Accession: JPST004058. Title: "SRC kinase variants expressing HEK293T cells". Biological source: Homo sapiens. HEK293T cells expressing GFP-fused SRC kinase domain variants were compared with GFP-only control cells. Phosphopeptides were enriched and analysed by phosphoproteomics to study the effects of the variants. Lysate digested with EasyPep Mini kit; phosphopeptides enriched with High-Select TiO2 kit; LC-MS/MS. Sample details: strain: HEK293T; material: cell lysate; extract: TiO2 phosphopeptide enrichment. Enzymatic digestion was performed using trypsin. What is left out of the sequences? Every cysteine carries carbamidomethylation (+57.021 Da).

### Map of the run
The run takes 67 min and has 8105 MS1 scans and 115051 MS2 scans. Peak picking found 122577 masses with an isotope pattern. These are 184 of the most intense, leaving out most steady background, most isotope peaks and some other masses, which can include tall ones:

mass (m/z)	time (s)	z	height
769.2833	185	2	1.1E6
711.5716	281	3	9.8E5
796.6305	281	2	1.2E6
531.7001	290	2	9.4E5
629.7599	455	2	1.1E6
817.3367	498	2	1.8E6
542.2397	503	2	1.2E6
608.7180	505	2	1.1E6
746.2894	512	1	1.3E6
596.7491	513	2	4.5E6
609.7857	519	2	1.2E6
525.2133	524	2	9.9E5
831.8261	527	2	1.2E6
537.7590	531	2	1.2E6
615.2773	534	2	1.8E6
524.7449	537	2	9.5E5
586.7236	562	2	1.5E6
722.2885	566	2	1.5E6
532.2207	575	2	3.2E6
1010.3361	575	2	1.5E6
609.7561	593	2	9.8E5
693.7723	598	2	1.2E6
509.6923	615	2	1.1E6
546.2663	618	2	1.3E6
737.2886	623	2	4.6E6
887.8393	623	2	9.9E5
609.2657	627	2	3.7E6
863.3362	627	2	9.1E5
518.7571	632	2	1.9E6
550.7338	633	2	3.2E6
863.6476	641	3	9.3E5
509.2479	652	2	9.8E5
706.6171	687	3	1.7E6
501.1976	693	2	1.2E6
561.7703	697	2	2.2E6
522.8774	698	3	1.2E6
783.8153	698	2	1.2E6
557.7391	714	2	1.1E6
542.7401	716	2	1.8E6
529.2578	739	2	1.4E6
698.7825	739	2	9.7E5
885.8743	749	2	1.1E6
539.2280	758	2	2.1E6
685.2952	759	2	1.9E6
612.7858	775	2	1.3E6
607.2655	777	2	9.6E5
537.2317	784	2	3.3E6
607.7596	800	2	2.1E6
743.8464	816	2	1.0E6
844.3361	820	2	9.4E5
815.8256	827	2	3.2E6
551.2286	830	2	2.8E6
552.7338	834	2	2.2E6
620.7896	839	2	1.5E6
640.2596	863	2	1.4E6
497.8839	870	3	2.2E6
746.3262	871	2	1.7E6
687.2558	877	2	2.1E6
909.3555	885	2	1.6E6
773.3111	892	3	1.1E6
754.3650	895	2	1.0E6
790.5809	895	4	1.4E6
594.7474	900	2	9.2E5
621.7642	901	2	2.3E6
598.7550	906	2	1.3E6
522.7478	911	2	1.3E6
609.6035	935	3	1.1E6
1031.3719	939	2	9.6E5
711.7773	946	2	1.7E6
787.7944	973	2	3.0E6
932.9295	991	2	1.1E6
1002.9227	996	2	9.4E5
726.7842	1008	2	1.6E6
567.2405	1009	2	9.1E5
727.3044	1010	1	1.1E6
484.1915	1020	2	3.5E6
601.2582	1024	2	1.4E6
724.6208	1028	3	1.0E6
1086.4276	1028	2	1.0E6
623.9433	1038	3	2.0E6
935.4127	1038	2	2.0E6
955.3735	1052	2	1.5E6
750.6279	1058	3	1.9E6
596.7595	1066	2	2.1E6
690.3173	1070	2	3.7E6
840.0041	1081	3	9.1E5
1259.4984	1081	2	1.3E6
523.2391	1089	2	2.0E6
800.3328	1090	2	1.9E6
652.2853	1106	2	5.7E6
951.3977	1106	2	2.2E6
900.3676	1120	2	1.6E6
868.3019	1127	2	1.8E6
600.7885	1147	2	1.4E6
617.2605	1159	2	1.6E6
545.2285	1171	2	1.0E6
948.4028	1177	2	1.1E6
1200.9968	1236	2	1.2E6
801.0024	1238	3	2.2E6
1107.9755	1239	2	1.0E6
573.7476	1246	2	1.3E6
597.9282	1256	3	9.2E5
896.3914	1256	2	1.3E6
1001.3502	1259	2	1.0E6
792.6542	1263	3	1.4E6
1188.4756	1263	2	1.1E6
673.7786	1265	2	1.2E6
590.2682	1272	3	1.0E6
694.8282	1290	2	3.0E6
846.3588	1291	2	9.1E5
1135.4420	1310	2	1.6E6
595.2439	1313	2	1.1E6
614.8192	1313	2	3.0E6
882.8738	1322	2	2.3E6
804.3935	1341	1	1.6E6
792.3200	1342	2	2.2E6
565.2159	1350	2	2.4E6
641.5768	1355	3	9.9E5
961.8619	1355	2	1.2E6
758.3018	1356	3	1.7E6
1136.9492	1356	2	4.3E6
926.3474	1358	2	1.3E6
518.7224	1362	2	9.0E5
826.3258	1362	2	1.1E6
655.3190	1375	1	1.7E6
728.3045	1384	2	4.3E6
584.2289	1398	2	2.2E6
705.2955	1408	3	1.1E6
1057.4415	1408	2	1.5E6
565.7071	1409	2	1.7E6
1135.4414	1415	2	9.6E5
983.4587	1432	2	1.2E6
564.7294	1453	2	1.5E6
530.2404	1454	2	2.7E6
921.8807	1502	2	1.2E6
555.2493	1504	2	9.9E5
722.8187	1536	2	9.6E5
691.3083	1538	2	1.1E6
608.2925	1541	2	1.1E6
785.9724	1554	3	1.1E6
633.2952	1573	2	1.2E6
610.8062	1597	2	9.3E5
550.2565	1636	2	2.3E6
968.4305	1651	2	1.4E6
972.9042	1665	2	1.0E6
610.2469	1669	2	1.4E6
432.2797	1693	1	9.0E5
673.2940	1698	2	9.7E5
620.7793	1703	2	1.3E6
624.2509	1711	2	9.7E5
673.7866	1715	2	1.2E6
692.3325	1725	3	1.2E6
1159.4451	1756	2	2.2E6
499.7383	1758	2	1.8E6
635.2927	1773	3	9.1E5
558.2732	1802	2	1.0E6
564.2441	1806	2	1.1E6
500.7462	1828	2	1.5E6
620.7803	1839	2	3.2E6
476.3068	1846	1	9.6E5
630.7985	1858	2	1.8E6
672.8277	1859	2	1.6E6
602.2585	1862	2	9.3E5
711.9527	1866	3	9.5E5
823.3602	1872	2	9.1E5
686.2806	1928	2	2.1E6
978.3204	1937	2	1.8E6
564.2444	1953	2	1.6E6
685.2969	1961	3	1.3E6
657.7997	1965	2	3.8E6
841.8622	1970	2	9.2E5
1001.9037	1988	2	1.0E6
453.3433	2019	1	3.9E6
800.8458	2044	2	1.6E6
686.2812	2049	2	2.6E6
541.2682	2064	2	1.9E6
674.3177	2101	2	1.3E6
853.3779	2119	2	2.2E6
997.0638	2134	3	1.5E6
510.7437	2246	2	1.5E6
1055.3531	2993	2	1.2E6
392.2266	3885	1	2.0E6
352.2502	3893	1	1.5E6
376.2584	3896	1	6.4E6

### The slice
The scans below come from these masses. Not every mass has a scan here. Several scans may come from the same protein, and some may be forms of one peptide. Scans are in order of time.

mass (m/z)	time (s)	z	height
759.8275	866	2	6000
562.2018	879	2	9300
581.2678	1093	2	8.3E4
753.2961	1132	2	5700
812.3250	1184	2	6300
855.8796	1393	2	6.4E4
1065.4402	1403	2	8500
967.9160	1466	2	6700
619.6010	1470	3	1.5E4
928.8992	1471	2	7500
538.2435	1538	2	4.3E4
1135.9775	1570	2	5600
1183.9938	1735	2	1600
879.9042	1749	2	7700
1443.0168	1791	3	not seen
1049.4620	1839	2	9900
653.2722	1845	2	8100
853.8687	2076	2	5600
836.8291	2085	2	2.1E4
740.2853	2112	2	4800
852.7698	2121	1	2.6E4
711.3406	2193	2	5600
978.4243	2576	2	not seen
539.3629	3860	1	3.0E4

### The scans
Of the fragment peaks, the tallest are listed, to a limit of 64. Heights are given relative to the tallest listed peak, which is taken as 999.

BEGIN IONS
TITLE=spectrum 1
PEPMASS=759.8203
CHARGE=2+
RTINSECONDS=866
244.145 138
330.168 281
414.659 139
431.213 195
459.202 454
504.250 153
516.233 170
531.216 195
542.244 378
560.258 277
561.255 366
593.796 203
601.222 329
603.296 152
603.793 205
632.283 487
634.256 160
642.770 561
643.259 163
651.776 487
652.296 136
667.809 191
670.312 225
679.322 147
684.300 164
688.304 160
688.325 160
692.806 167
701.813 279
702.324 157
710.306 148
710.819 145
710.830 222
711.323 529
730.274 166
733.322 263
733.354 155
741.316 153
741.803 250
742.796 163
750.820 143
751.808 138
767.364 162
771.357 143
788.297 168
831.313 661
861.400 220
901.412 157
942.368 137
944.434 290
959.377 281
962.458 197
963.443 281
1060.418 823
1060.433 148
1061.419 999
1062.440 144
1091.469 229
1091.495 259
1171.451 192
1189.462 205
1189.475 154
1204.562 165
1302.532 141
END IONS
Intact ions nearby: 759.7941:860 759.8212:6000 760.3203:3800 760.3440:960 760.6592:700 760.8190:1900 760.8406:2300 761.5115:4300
Possible identities: {"SEIETQTEGS[Phospho]TEK": "60%", "SEIETQTEGST[Phospho]EK": "30%"}
From: Optineurin (OPTN, Q96CV9)
Marked peaks under the best match: 330.17 b3, 431.21 a4, 459.20 b4, 542.24 b5-H2O, 560.26 b5, 601.22 y5, 632.28 y6-H3PO4, 642.77 y11-H2O++, 643.26 y11-NH3++, 651.78 y11++, 670.31 b6-H2O, 688.33 b6, 710.83 parent-H3PO4++, 730.27 y6, 733.32 y7-H3PO4, 750.82 parent-H2O++, 771.36 b7-H2O, 831.31 y7, 861.40 y8-H3PO4, 959.38 y8, 962.46 y9-H3PO4, 1060.42 y9, 1061.42 y9 13C, 1091.50 y10-H3PO4, 1171.45 y10-H2O, 1189.46 y10, 1204.56 y11-H3PO4, 1302.53 y11

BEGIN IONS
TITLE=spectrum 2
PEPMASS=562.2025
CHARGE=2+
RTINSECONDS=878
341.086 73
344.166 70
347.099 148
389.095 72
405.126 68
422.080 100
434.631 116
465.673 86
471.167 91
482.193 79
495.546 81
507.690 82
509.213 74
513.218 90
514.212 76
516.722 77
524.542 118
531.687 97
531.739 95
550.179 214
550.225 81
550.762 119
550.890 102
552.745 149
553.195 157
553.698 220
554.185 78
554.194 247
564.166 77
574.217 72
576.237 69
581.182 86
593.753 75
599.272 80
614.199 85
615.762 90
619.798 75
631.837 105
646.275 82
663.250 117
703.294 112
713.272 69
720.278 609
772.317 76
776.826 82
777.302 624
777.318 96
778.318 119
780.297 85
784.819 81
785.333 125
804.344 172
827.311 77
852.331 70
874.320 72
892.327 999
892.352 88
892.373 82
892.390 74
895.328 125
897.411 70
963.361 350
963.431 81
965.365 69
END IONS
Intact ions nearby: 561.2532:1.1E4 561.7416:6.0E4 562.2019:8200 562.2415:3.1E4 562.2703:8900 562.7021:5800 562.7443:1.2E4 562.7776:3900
Possible identities: {"CADGGLY[Phospho]CK": "99%"}
From: 1,4-alpha-glucan-branching enzyme (GBE1, Q04446)
Marked peaks: 347.10 b3, 471.17 internal GGLY[Phospho], 482.19 y8++, 513.22 parent-H3PO4++, 550.18 y3, 553.20 parent-H2O++, 553.70 parent-NH3++, 554.19 parent-NH3++ 13C, 663.25 y4, 720.28 y5, 777.30 y6, 874.32 y7-H2O, 892.33 y7, 963.36 y8

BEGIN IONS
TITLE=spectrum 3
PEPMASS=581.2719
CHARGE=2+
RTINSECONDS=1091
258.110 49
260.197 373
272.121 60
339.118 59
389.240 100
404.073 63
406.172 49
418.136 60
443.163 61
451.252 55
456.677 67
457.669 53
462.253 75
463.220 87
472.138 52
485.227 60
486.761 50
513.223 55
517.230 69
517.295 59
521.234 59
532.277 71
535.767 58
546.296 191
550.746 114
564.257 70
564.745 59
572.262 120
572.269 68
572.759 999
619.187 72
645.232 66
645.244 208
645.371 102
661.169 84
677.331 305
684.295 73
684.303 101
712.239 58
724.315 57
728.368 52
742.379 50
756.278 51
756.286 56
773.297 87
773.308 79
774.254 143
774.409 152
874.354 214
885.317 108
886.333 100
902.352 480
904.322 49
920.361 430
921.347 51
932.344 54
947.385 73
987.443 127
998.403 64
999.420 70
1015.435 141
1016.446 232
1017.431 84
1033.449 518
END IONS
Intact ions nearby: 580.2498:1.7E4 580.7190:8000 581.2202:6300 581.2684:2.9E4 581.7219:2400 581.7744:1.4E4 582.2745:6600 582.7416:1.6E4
Possible identities: {"KLY[Phospho]CQELK": "99%"}
From: Guanine nucleotide-binding protein-like 3 (GNL3, Q9BVP2)
Marked peaks: 258.11 internal QE, 260.20 y2, 389.24 y3, 443.16 b6-NH3++, 517.23 y7++, 517.30 y4, 572.27 parent-H2O++, 572.76 parent-NH3++, 645.24 b4, 661.17 internal Y[Phospho]CQE, 677.33 y5, 756.28 b5-NH3, 773.31 b5, 874.35 a6, 885.32 b6-NH3, 902.35 b6, 920.36 y6, 987.44 a7, 998.40 b7-NH3, 1015.44 b7, 1033.45 y7

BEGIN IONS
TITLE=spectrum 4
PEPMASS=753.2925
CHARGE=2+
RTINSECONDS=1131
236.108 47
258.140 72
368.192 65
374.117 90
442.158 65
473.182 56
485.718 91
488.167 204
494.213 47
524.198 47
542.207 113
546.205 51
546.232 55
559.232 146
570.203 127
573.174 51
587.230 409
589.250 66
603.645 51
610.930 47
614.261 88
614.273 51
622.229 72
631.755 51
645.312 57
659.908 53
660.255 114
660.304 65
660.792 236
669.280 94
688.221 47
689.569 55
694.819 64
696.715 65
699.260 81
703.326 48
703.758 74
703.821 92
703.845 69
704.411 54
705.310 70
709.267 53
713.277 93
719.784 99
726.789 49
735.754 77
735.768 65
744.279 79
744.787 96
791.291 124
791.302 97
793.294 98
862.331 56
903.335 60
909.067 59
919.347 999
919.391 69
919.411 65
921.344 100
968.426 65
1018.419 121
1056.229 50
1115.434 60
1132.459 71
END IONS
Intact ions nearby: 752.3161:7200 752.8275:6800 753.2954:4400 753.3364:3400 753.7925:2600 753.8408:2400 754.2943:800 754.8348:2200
Possible identities: {"DEENVGAMNQY[Phospho]R": "99%"}
From: Serine/threonine-protein kinase RIO2 (RIOK2, Q9BVS4)
Marked peaks: 374.12 b3, 488.17 b4, 546.21 y3, 559.23 a5, 570.20 b5-NH3, 587.23 b5, 660.26 y4, 744.28 parent-H2O++, 744.79 parent-NH3++, 791.29 y5, 862.33 y6, 919.35 y7, 1018.42 y8, 1115.43 y9-NH3, 1132.46 y9

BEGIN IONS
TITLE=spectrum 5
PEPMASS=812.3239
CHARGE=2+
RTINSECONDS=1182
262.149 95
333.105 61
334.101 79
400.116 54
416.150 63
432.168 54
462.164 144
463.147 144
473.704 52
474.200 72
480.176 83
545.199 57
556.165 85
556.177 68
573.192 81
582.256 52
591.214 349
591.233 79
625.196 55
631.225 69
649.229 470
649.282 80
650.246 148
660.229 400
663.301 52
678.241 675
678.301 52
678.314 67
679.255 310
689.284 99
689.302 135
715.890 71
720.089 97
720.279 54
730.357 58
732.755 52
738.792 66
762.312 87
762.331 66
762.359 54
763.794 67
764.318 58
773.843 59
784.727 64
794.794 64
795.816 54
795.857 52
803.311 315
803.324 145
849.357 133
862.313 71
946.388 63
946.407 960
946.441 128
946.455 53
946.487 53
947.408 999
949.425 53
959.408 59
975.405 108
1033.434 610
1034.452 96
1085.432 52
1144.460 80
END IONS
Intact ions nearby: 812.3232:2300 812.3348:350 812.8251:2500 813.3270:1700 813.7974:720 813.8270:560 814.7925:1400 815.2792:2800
Possible identities: {"MDSEQSPSIGY[Phospho]SSR": "98%"}
From: Endoribonuclease Dicer (DICER1, Q9UPY3)
Marked peaks: 262.15 y2, 334.10 b3, 432.17 internal SEQS, 463.15 b4, 473.70 y8++, 573.19 b5-H2O, 591.21 b5, 631.23 y5-H2O, 649.23 y5, 650.25 a6, 660.23 b6-H2O, 678.24 b6, 689.28 y12++, 762.31 y6, 803.31 parent-H2O++, 849.36 y7, 862.31 b8, 946.41 y8, 947.41 a9, 975.41 b9, 1033.43 y9, 1144.46 y10-NH3

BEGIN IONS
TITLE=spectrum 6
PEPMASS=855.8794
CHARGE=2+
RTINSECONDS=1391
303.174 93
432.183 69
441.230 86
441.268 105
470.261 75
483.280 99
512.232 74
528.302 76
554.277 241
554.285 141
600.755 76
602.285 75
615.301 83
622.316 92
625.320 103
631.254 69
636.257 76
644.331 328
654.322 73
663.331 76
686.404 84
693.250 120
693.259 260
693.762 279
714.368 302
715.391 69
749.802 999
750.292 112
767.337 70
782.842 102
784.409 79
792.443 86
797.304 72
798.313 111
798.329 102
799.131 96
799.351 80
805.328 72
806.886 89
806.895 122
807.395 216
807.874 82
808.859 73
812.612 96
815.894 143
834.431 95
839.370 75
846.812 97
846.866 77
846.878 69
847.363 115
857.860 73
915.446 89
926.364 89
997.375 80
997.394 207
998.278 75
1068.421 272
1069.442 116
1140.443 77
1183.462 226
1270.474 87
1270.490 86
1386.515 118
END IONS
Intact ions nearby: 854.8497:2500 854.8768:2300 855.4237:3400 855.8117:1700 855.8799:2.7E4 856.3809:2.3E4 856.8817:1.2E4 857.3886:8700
Possible identities: {"IVLDSDAAEY[Phospho]GGHQR": "99%"}
From: 1,4-alpha-glucan-branching enzyme (GBE1, Q04446)
Marked peaks: 303.17 y2, 441.27 b4, 528.30 b5, 554.28 y5, 625.32 b6-H2O, 693.26 y12++, 693.76 y12++ 13C, 714.37 b7, 749.80 y13++, 797.30 y6, 799.35 y14++, 806.89 parent-H3PO4++, 846.88 parent-H2O++, 847.36 parent-NH3++, 926.36 y7, 997.39 y8, 1068.42 y9, 1183.46 y10, 1270.49 y11

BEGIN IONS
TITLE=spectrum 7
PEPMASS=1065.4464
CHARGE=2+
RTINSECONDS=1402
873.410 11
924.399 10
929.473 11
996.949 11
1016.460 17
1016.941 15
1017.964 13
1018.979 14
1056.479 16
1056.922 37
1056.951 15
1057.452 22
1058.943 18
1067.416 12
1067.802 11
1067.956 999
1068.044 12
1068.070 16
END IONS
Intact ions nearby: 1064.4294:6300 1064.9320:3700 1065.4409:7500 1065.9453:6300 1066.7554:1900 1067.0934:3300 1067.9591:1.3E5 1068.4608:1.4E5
Possible identities: {"DGSKSEDELDQAST[Phospho]PTDVR": "20%", "DGSKSEDELDQAS[Phospho]TPTDVR": "15%", "DGSKS[Phospho]EDELDQASTPTDVR": "10%", "DGS[Phospho]KSEDELDQASTPTDVR": "5%"}
From: G1/S-specific cyclin-D2 (CCND2, P30279), if the peptide is right
Marked peaks under the best match: 1016.46 parent-H3PO4++, 1056.92 parent-NH3++

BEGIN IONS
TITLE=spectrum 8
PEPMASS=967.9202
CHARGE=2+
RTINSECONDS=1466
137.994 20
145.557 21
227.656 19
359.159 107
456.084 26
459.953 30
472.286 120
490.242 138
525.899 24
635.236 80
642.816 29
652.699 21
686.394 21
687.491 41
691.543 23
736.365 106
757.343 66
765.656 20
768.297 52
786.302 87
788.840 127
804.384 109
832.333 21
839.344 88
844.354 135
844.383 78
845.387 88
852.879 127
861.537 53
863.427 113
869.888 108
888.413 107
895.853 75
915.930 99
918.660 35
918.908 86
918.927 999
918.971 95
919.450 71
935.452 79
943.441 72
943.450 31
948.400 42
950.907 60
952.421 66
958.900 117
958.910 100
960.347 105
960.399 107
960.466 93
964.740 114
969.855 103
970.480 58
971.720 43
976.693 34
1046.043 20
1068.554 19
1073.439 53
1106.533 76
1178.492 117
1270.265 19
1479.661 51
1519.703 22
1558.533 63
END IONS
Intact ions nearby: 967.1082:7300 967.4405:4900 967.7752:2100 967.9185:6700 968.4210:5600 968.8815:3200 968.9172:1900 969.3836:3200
Possible identities: {"TEQPDEEYVSSKLS[Phospho]DK": "60%", "TEQPDEEYVSS[Phospho]KLSDK": "25%"}
From: GDNF-inducible zinc finger protein 1 (GZF1, Q9H116)
Marked peaks under the best match: 359.16 b3, 757.34 y6, 788.84 y13++, 844.35 y14-NH3++, 844.38 y7, 852.88 y14++, 918.93 parent-H3PO4++, 943.45 y8, 958.91 parent-H2O++, 1073.44 b9-H2O, 1106.53 y9, 1178.49 b10

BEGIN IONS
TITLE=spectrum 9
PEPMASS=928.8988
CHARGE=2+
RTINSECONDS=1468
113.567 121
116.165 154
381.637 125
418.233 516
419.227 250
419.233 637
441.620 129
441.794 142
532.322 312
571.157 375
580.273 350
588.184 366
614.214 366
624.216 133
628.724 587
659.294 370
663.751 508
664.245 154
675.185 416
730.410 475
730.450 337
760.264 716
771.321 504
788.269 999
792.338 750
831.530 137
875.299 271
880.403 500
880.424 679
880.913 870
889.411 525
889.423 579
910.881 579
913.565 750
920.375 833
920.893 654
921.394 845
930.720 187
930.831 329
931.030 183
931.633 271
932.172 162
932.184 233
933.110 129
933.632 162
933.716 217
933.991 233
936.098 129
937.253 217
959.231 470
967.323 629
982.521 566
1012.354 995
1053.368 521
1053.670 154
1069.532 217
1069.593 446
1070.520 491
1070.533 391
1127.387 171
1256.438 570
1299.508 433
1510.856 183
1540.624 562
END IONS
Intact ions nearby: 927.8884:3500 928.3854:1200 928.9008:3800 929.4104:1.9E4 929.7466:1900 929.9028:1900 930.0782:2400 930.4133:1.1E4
Possible identities: {"CIAY[Phospho]AESHDQALVGDK": "99%"}
From: 1,4-alpha-glucan-branching enzyme (GBE1, Q04446)
Marked peaks: 418.23 y4, 588.18 b4, 663.75 b11++, 730.41 y7, 788.27 b6, 792.34 y14++, 875.30 b7, 920.38 parent-NH3++, 1012.35 b8, 1069.53 y10, 1127.39 b9

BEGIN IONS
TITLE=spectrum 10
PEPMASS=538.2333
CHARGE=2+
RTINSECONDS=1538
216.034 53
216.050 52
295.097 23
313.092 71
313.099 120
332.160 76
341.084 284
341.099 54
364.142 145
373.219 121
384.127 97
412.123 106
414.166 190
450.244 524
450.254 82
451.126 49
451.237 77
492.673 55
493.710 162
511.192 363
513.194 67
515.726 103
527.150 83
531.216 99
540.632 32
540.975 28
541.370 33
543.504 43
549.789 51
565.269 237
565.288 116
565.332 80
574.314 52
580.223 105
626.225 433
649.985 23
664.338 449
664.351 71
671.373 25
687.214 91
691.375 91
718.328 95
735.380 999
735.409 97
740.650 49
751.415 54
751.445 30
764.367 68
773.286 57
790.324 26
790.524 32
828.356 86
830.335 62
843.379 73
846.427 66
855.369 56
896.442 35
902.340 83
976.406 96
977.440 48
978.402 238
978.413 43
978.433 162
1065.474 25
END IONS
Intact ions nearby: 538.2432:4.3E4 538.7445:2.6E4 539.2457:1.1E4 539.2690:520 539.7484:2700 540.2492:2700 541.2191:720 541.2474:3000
Possible identities: {"PY[Phospho]AVDFQR": "99%"}
From: 1,4-alpha-glucan-branching enzyme (GBE1, Q04446)
Marked peaks: 313.09 a2, 341.08 b2, 384.13 a3, 412.12 b3, 450.24 y3, 511.19 b4, 565.27 y4, 626.23 b5, 664.34 y5, 735.38 y6, 773.29 b6, 978.41 y7

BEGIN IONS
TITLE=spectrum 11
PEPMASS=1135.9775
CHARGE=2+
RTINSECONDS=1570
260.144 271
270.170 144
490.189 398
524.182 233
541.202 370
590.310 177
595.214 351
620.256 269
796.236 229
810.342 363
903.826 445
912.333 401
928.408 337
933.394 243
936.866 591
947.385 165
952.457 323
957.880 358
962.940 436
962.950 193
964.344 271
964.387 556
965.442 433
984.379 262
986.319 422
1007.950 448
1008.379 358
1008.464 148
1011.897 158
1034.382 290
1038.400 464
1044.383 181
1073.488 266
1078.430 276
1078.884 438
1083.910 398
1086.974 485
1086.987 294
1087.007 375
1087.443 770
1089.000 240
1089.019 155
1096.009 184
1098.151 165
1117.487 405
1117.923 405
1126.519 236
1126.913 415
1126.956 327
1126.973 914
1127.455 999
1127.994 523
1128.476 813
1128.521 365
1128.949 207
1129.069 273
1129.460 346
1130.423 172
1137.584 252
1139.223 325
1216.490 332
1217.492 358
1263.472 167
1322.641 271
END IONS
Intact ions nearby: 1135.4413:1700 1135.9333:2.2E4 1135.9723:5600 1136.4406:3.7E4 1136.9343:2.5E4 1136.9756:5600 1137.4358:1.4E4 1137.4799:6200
Possible identities: {"CPQDQS[Phospho]PDRVGTEMEQVSK": "55%"}
From: GDNF-inducible zinc finger protein 1 (GZF1, Q9H116), if the peptide is right
Marked peaks: 590.31 y5, 796.24 b6, 1008.46 y9, 1086.99 parent-H3PO4++, 1126.97 parent-H2O++, 1127.46 parent-NH3++, 1263.47 b10

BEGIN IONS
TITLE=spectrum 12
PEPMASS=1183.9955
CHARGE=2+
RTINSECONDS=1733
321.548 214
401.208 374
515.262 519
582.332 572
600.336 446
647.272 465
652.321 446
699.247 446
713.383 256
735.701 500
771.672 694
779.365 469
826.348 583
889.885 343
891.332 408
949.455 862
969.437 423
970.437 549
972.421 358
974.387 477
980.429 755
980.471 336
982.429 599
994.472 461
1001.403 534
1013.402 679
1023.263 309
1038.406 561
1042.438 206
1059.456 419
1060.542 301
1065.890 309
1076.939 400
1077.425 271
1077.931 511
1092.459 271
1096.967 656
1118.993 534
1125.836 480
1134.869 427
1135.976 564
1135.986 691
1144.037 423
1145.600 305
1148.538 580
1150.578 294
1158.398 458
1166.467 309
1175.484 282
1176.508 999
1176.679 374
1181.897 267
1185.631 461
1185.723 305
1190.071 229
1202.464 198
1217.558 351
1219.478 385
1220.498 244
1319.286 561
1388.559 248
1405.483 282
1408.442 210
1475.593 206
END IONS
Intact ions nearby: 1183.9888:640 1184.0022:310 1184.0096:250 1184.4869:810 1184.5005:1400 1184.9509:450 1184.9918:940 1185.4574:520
Possible identities: {"TIQGSIEY[Phospho]SCPASNECEITK": "90%"}
From: Steroid hormone receptor ERR1 (ESRRA, P11474)
Marked peaks: 582.33 b6-H2O, 600.34 b6, 779.37 y6, 972.42 b8, 980.43 y8, 1042.44 b9-NH3, 1059.46 b9, 1076.94 y18++, 1148.54 y10, 1175.48 parent-NH3++, 1202.46 b10-NH3, 1219.48 b10

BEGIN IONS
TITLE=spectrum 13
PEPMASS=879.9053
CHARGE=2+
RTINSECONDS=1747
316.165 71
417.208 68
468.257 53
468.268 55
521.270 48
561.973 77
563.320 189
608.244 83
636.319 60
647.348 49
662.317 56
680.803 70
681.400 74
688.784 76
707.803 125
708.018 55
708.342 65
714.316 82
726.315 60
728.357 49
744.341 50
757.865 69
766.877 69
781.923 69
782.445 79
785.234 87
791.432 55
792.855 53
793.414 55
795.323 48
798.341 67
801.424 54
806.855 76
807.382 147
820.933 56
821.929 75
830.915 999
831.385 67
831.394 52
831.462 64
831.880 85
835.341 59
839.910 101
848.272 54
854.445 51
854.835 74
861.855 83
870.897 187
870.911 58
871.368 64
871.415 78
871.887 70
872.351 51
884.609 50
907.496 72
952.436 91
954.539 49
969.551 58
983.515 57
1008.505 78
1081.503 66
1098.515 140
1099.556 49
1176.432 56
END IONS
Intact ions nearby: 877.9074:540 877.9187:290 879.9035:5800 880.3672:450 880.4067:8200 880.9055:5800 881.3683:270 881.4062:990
Possible identities: {"RLS[Phospho]EQLAHT[Phospho]PTAFK": "90%"}
From: Isoform 2 of Phosphatidylinositol 4-kinase beta (PI4KB, Q9UBF8-2) (or a close relative)
Marked peaks: 468.26 b4-H3PO4, 563.32 y5, 744.34 y6, 757.87 b13-H3PO4++, 792.86 y13-H2O++, 798.34 b13-NH3++, 806.86 b13++, 807.38 b6, 830.92 parent-H3PO4++, 870.90 parent-H2O++, 952.44 y8, 1098.52 b9-H3PO4

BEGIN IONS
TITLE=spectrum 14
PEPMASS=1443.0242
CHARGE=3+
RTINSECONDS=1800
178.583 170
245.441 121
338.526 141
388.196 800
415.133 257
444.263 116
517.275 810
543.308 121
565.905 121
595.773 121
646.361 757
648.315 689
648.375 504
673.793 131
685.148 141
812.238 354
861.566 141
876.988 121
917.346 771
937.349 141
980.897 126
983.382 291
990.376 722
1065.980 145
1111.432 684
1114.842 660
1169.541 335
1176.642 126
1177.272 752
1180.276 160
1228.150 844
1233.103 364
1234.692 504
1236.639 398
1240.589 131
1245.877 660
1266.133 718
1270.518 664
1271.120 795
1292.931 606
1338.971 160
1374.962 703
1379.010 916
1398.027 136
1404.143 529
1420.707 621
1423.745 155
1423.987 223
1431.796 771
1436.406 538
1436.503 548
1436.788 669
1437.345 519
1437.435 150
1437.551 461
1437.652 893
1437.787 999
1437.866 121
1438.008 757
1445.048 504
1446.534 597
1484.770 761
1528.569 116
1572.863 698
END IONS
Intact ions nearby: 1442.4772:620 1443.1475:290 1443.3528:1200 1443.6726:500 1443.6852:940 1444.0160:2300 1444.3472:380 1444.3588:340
Possible identities: unidentified

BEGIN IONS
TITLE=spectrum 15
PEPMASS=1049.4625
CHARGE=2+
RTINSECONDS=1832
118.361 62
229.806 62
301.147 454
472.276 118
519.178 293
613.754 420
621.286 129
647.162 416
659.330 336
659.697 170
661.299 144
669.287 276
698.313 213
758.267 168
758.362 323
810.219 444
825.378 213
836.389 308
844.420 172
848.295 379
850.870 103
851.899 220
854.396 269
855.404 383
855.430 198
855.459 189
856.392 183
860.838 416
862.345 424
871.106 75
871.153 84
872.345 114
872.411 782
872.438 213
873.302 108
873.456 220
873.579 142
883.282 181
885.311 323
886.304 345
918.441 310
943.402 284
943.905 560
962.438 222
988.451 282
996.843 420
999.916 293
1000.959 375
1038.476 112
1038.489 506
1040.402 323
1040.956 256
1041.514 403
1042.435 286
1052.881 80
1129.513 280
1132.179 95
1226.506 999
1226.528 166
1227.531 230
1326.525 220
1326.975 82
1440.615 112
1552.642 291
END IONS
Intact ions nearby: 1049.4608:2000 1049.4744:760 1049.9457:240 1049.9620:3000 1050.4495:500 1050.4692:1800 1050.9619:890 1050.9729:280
Possible identities: {"NVSAGTQDVPSPPSDY[Phospho]VER": "55%"}
From: Occludin (OCLN, Q16625), if the peptide is right
Marked peaks: 301.15 b3, 613.75 y10++, 844.42 a9, 854.40 b9-H2O, 872.41 b9, 1038.49 b11-H2O, 1040.96 parent-NH3++, 1042.44 y8, 1226.51 y10, 1440.62 y12

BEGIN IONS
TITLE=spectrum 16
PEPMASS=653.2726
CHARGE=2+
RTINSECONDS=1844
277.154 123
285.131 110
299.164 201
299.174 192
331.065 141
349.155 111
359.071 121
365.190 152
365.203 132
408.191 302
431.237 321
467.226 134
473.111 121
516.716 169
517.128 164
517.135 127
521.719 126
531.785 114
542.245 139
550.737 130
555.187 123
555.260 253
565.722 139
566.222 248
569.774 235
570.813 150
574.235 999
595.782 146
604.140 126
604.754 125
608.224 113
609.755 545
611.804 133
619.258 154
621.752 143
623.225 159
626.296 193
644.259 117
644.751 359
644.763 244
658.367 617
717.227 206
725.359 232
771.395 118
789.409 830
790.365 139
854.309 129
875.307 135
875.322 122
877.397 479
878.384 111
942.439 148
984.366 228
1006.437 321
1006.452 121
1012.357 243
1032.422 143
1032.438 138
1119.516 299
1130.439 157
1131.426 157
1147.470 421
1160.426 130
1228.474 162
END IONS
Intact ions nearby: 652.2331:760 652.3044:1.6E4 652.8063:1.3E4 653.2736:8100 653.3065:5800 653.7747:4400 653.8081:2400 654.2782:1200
Possible identities: {"SADY[Phospho]MNLHFK": "99%"}
From: Protein unc-13 homolog A (UNC13A, Q9UPW8) (or a close relative)
Marked peaks: 277.15 y2-NH3, 431.24 y3, 516.72 y7++, 517.14 b4, 565.72 y8-NH3++, 574.24 y8++, 609.76 y9++, 644.26 parent-H2O++, 644.76 parent-NH3++, 658.37 y5, 789.41 y6, 875.31 b7, 984.37 a8, 1012.36 b8, 1032.44 y7, 1130.44 y8-NH3, 1147.47 y8

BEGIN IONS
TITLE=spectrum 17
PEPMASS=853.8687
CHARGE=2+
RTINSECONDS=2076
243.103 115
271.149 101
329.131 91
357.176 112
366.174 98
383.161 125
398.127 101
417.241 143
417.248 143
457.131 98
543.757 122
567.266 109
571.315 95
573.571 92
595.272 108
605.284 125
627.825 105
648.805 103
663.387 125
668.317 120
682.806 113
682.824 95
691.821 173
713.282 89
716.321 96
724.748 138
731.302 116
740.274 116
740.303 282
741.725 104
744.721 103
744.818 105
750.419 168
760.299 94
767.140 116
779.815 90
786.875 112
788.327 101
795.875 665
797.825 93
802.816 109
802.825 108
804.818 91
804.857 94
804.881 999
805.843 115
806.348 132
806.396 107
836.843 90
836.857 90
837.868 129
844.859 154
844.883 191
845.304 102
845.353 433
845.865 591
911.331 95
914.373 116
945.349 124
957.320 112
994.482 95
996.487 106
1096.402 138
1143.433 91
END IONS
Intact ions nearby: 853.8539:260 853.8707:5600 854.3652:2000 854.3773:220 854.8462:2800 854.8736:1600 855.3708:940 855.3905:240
Possible identities: {"LNSSGSS[Phospho]EDSFVEIR": "35%", "LNSSGS[Phospho]SEDSFVEIR": "25%", "LNSS[Phospho]GSSEDSFVEIR": "20%", "LNS[Phospho]SGSSEDSFVEIR": "10%"}
From: Optineurin (OPTN, Q96CV9)
Marked peaks under the best match: 417.25 y3, 663.39 y5, 731.30 y13-H2O++, 740.30 y13++, 750.42 y6, 788.33 y14-H2O++, 804.88 parent-H3PO4++, 844.86 parent-H2O++, 845.35 parent-NH3++, 957.32 b9, 994.48 y8

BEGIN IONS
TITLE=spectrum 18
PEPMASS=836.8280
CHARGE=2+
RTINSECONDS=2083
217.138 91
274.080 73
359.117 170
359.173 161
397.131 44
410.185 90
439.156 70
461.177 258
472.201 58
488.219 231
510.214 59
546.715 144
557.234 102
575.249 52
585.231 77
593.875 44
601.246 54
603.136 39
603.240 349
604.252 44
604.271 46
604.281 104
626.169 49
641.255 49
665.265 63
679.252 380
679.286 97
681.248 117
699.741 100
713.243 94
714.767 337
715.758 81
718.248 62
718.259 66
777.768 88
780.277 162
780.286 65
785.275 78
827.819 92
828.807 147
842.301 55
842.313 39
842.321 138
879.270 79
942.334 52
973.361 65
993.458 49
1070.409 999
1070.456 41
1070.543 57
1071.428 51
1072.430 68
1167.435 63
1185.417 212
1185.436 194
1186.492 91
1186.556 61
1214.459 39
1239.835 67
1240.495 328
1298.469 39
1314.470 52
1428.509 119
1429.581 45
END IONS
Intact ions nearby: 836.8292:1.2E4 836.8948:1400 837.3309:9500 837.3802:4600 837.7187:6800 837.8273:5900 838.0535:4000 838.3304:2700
Possible identities: {"LMNEDPMYSMY[Phospho]AK": "99%"}
From: Signal transducing adapter molecule 1 (STAM, Q92783)
Marked peaks: 217.14 a2, 359.12 internal NED, 359.17 b3, 461.18 y3, 488.22 b4, 575.25 a5, 585.23 b5-H2O, 603.24 b5, 679.25 y5, 714.77 y11++, 780.29 y12++, 827.82 parent-H2O++, 842.31 y6, 973.36 y7, 1070.41 y8, 1167.44 y9-H2O, 1185.44 y9, 1314.47 y10, 1428.51 y11

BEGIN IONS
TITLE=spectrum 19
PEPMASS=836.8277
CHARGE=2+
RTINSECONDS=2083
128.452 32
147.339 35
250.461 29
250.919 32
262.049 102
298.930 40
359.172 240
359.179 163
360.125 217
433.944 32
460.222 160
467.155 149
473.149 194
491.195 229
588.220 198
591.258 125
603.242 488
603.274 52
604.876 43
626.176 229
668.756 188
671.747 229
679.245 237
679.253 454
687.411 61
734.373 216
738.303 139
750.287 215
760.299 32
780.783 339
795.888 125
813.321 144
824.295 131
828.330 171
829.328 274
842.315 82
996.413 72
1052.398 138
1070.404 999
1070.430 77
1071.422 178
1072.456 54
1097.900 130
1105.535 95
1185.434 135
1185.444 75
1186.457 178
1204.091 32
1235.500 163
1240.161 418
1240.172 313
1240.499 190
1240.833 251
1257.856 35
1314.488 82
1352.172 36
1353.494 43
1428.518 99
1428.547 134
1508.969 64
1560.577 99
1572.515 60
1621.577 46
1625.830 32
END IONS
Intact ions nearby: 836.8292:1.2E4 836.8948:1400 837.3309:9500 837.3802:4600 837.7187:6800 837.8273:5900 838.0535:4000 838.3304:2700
The same precursor as scan 18 and at about the same time. Recurring here: scan 18's b3, b5, y5, y6, y8, y9, y10 and y11.
Possible identities: {"LMNEDPMYSMY[Phospho]AK": "98%"}
From: Signal transducing adapter molecule 1 (STAM, Q92783)
Marked peaks: 359.17 b3, 603.24 b5, 679.25 y5, 813.32 b7-H2O, 824.30 y6-H2O, 842.32 y6, 1052.40 y8-H2O, 1070.40 y8, 1185.43 y9, 1314.49 y10, 1428.52 y11

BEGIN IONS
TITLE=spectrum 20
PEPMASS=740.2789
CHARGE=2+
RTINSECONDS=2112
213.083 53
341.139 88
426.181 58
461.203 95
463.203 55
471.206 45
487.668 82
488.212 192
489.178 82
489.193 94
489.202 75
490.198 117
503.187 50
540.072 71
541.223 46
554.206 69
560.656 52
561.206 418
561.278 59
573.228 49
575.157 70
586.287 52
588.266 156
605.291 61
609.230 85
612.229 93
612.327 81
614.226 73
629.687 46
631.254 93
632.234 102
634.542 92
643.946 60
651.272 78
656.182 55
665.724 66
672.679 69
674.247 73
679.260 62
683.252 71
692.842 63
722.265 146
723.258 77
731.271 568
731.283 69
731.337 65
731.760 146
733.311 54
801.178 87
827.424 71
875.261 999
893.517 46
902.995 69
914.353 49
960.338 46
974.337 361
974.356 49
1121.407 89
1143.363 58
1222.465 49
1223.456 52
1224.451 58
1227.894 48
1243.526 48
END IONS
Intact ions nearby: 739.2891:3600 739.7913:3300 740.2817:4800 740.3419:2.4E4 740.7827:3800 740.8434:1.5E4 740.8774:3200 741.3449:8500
Possible identities: {"QETFVY[Phospho]EMESH": "99%"}
From: snRNA-activating protein complex subunit 3 (SNAPC3, Q92966)
Marked peaks: 341.14 b3-H2O, 487.67 y7++, 488.21 b4-H2O, 489.20 b4-NH3, 503.19 y4, 561.21 y8++, 588.27 b5-NH3, 605.29 b5, 614.23 y5-H2O, 632.23 y5, 731.27 parent-H2O++, 731.76 parent-NH3++, 875.26 y6, 960.34 b7-NH3, 974.34 y7, 1121.41 y8, 1222.47 y9

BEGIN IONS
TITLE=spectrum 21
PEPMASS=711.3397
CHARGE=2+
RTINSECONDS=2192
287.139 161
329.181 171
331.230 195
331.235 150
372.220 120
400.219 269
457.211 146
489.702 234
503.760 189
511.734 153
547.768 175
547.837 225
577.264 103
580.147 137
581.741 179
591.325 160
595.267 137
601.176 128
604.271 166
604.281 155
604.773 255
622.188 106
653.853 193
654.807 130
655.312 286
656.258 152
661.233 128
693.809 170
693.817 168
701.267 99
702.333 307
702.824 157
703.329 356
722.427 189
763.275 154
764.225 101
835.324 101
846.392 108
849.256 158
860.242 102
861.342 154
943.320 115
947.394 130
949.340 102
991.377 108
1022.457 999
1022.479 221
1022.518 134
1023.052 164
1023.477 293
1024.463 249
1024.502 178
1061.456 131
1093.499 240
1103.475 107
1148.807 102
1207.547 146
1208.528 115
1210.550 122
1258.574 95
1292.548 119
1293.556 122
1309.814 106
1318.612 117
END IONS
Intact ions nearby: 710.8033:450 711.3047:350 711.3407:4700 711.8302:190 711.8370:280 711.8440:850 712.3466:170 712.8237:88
Possible identities: {"LTNAGY[Phospho]DYLALK": "75%", "LTNAGYDY[Phospho]LALK": "15%"}
From: Serine/threonine-protein kinase RIO2 (RIOK2, Q9BVS4)
Marked peaks under the best match: 329.18 b3, 331.24 y3, 400.22 b4, 511.73 y8++, 595.27 y10-H2O++, 604.27 y10++, 654.81 y11++, 702.33 parent-H2O++, 702.82 parent-NH3++, 1022.46 y8, 1093.50 y9, 1207.55 y10

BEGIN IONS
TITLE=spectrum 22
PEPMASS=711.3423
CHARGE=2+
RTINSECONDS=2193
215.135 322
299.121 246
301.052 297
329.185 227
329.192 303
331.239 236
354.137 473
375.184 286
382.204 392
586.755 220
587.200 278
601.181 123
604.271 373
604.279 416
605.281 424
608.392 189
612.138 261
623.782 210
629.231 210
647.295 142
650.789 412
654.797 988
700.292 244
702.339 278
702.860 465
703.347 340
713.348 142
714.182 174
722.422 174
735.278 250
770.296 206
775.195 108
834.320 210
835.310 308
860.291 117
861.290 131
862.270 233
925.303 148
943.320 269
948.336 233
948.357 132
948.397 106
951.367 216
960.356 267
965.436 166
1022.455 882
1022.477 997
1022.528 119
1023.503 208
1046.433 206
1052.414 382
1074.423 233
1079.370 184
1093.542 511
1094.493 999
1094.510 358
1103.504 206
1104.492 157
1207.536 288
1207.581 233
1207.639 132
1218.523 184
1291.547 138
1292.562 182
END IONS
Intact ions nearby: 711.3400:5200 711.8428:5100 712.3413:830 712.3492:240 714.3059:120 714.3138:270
Possible identities: {"LTNAGY[Phospho]DYLALK": "55%", "LTNAGYDY[Phospho]LALK": "45%"}
From: Serine/threonine-protein kinase RIO2 (RIOK2, Q9BVS4)
Marked peaks under the best match: 215.14 b2, 329.19 b3, 331.24 y3, 382.20 b4-H2O, 604.27 y10++, 654.80 y11++, 702.34 parent-H2O++, 948.40 y7-NH3, 960.36 b8-H2O, 965.44 y7, 1022.46 y8, 1074.42 b9-NH3, 1207.54 y10, 1291.55 y11-NH3

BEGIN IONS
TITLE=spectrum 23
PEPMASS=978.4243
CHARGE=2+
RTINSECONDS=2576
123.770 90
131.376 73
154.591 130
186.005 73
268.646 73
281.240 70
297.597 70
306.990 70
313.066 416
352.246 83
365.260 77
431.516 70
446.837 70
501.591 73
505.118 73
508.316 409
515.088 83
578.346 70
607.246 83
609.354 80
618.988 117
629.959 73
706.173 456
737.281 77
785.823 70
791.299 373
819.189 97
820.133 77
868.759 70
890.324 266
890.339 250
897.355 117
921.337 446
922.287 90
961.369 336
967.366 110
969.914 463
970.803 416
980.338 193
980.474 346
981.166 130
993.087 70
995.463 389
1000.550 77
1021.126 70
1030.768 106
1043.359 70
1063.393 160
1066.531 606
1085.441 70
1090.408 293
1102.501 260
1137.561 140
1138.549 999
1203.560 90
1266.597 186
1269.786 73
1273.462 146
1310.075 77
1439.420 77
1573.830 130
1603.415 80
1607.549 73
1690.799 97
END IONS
Possible identities: {"AIY[Phospho]DFEAAEDNELTFK": "90%"}
From: Signal transducing adapter molecule 1 (STAM, Q92783)
Marked peaks: 508.32 y4, 890.34 b7, 961.37 b8, 969.91 parent-NH3++, 995.46 y8, 1066.53 y9, 1090.41 b9, 1137.56 y10, 1266.60 y11

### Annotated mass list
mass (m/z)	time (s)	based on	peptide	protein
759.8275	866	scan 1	SEIETQTEGS[Phospho]TEK (site uncertain)	OPTN
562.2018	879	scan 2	CADGGLY[Phospho]CK	GBE1
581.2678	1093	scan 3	KLY[Phospho]CQELK	GNL3
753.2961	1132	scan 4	DEENVGAMNQY[Phospho]R	RIOK2
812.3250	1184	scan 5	MDSEQSPSIGY[Phospho]SSR	DICER1
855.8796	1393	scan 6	IVLDSDAAEY[Phospho]GGHQR	GBE1
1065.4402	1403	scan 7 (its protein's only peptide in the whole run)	DGSKSEDELDQAST[Phospho]PTDVR (only a guess)	CCND2, if the peptide is right (rests on one peptide)
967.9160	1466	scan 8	TEQPDEEYVSSKLS[Phospho]DK (site uncertain)	GZF1
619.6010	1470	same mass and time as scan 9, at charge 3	CIAY[Phospho]AESHDQALVGDK	GBE1
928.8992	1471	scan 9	CIAY[Phospho]AESHDQALVGDK	GBE1
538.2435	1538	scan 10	PY[Phospho]AVDFQR	GBE1
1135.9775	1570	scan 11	CPQDQS[Phospho]PDRVGTEMEQVSK (uncertain)	GZF1, if the peptide is right
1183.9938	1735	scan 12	TIQGSIEY[Phospho]SCPASNECEITK	ESRRA
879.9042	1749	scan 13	RLS[Phospho]EQLAHT[Phospho]PTAFK	PI4KB (or a close relative)
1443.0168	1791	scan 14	unlabelled	-
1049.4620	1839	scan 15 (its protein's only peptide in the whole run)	NVSAGTQDVPSPPSDY[Phospho]VER (uncertain)	OCLN, if the peptide is right (rests on one peptide)
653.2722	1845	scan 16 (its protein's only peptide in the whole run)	SADY[Phospho]MNLHFK	UNC13A (or a close relative) (rests on one peptide)
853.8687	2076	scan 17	LNSSGSS[Phospho]EDSFVEIR (site uncertain)	OPTN
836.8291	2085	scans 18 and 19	LMNEDPMYSMY[Phospho]AK	STAM
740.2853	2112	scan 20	QETFVY[Phospho]EMESH	SNAPC3
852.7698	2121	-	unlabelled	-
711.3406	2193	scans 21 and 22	LTNAGY[Phospho]DYLALK (site uncertain)	RIOK2
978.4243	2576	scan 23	AIY[Phospho]DFEAAEDNELTFK	STAM
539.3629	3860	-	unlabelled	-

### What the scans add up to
- Scans 1 and 17: 2 peptides of Optineurin (OPTN, Q96CV9). These scans cover residues 168-182 and 272-284 of its 577 residues.
- Scans 2, 6, 9 and 10: 4 peptides of 1,4-alpha-glucan-branching enzyme (GBE1, Q04446). These scans cover residues 40-47, 81-89, 473-488 and 648-662 of its 702 residues.
- Scans 4, 21 and 22: 2 peptides of Serine/threonine-protein kinase RIO2 (RIOK2, Q9BVS4). These scans cover residues 75-86 and 467-478 of its 552 residues.
- Scans 18, 19 and 23: 2 peptides of Signal transducing adapter molecule 1 (STAM, Q92783). These scans cover residues 217-232 and 374-386 of its 540 residues.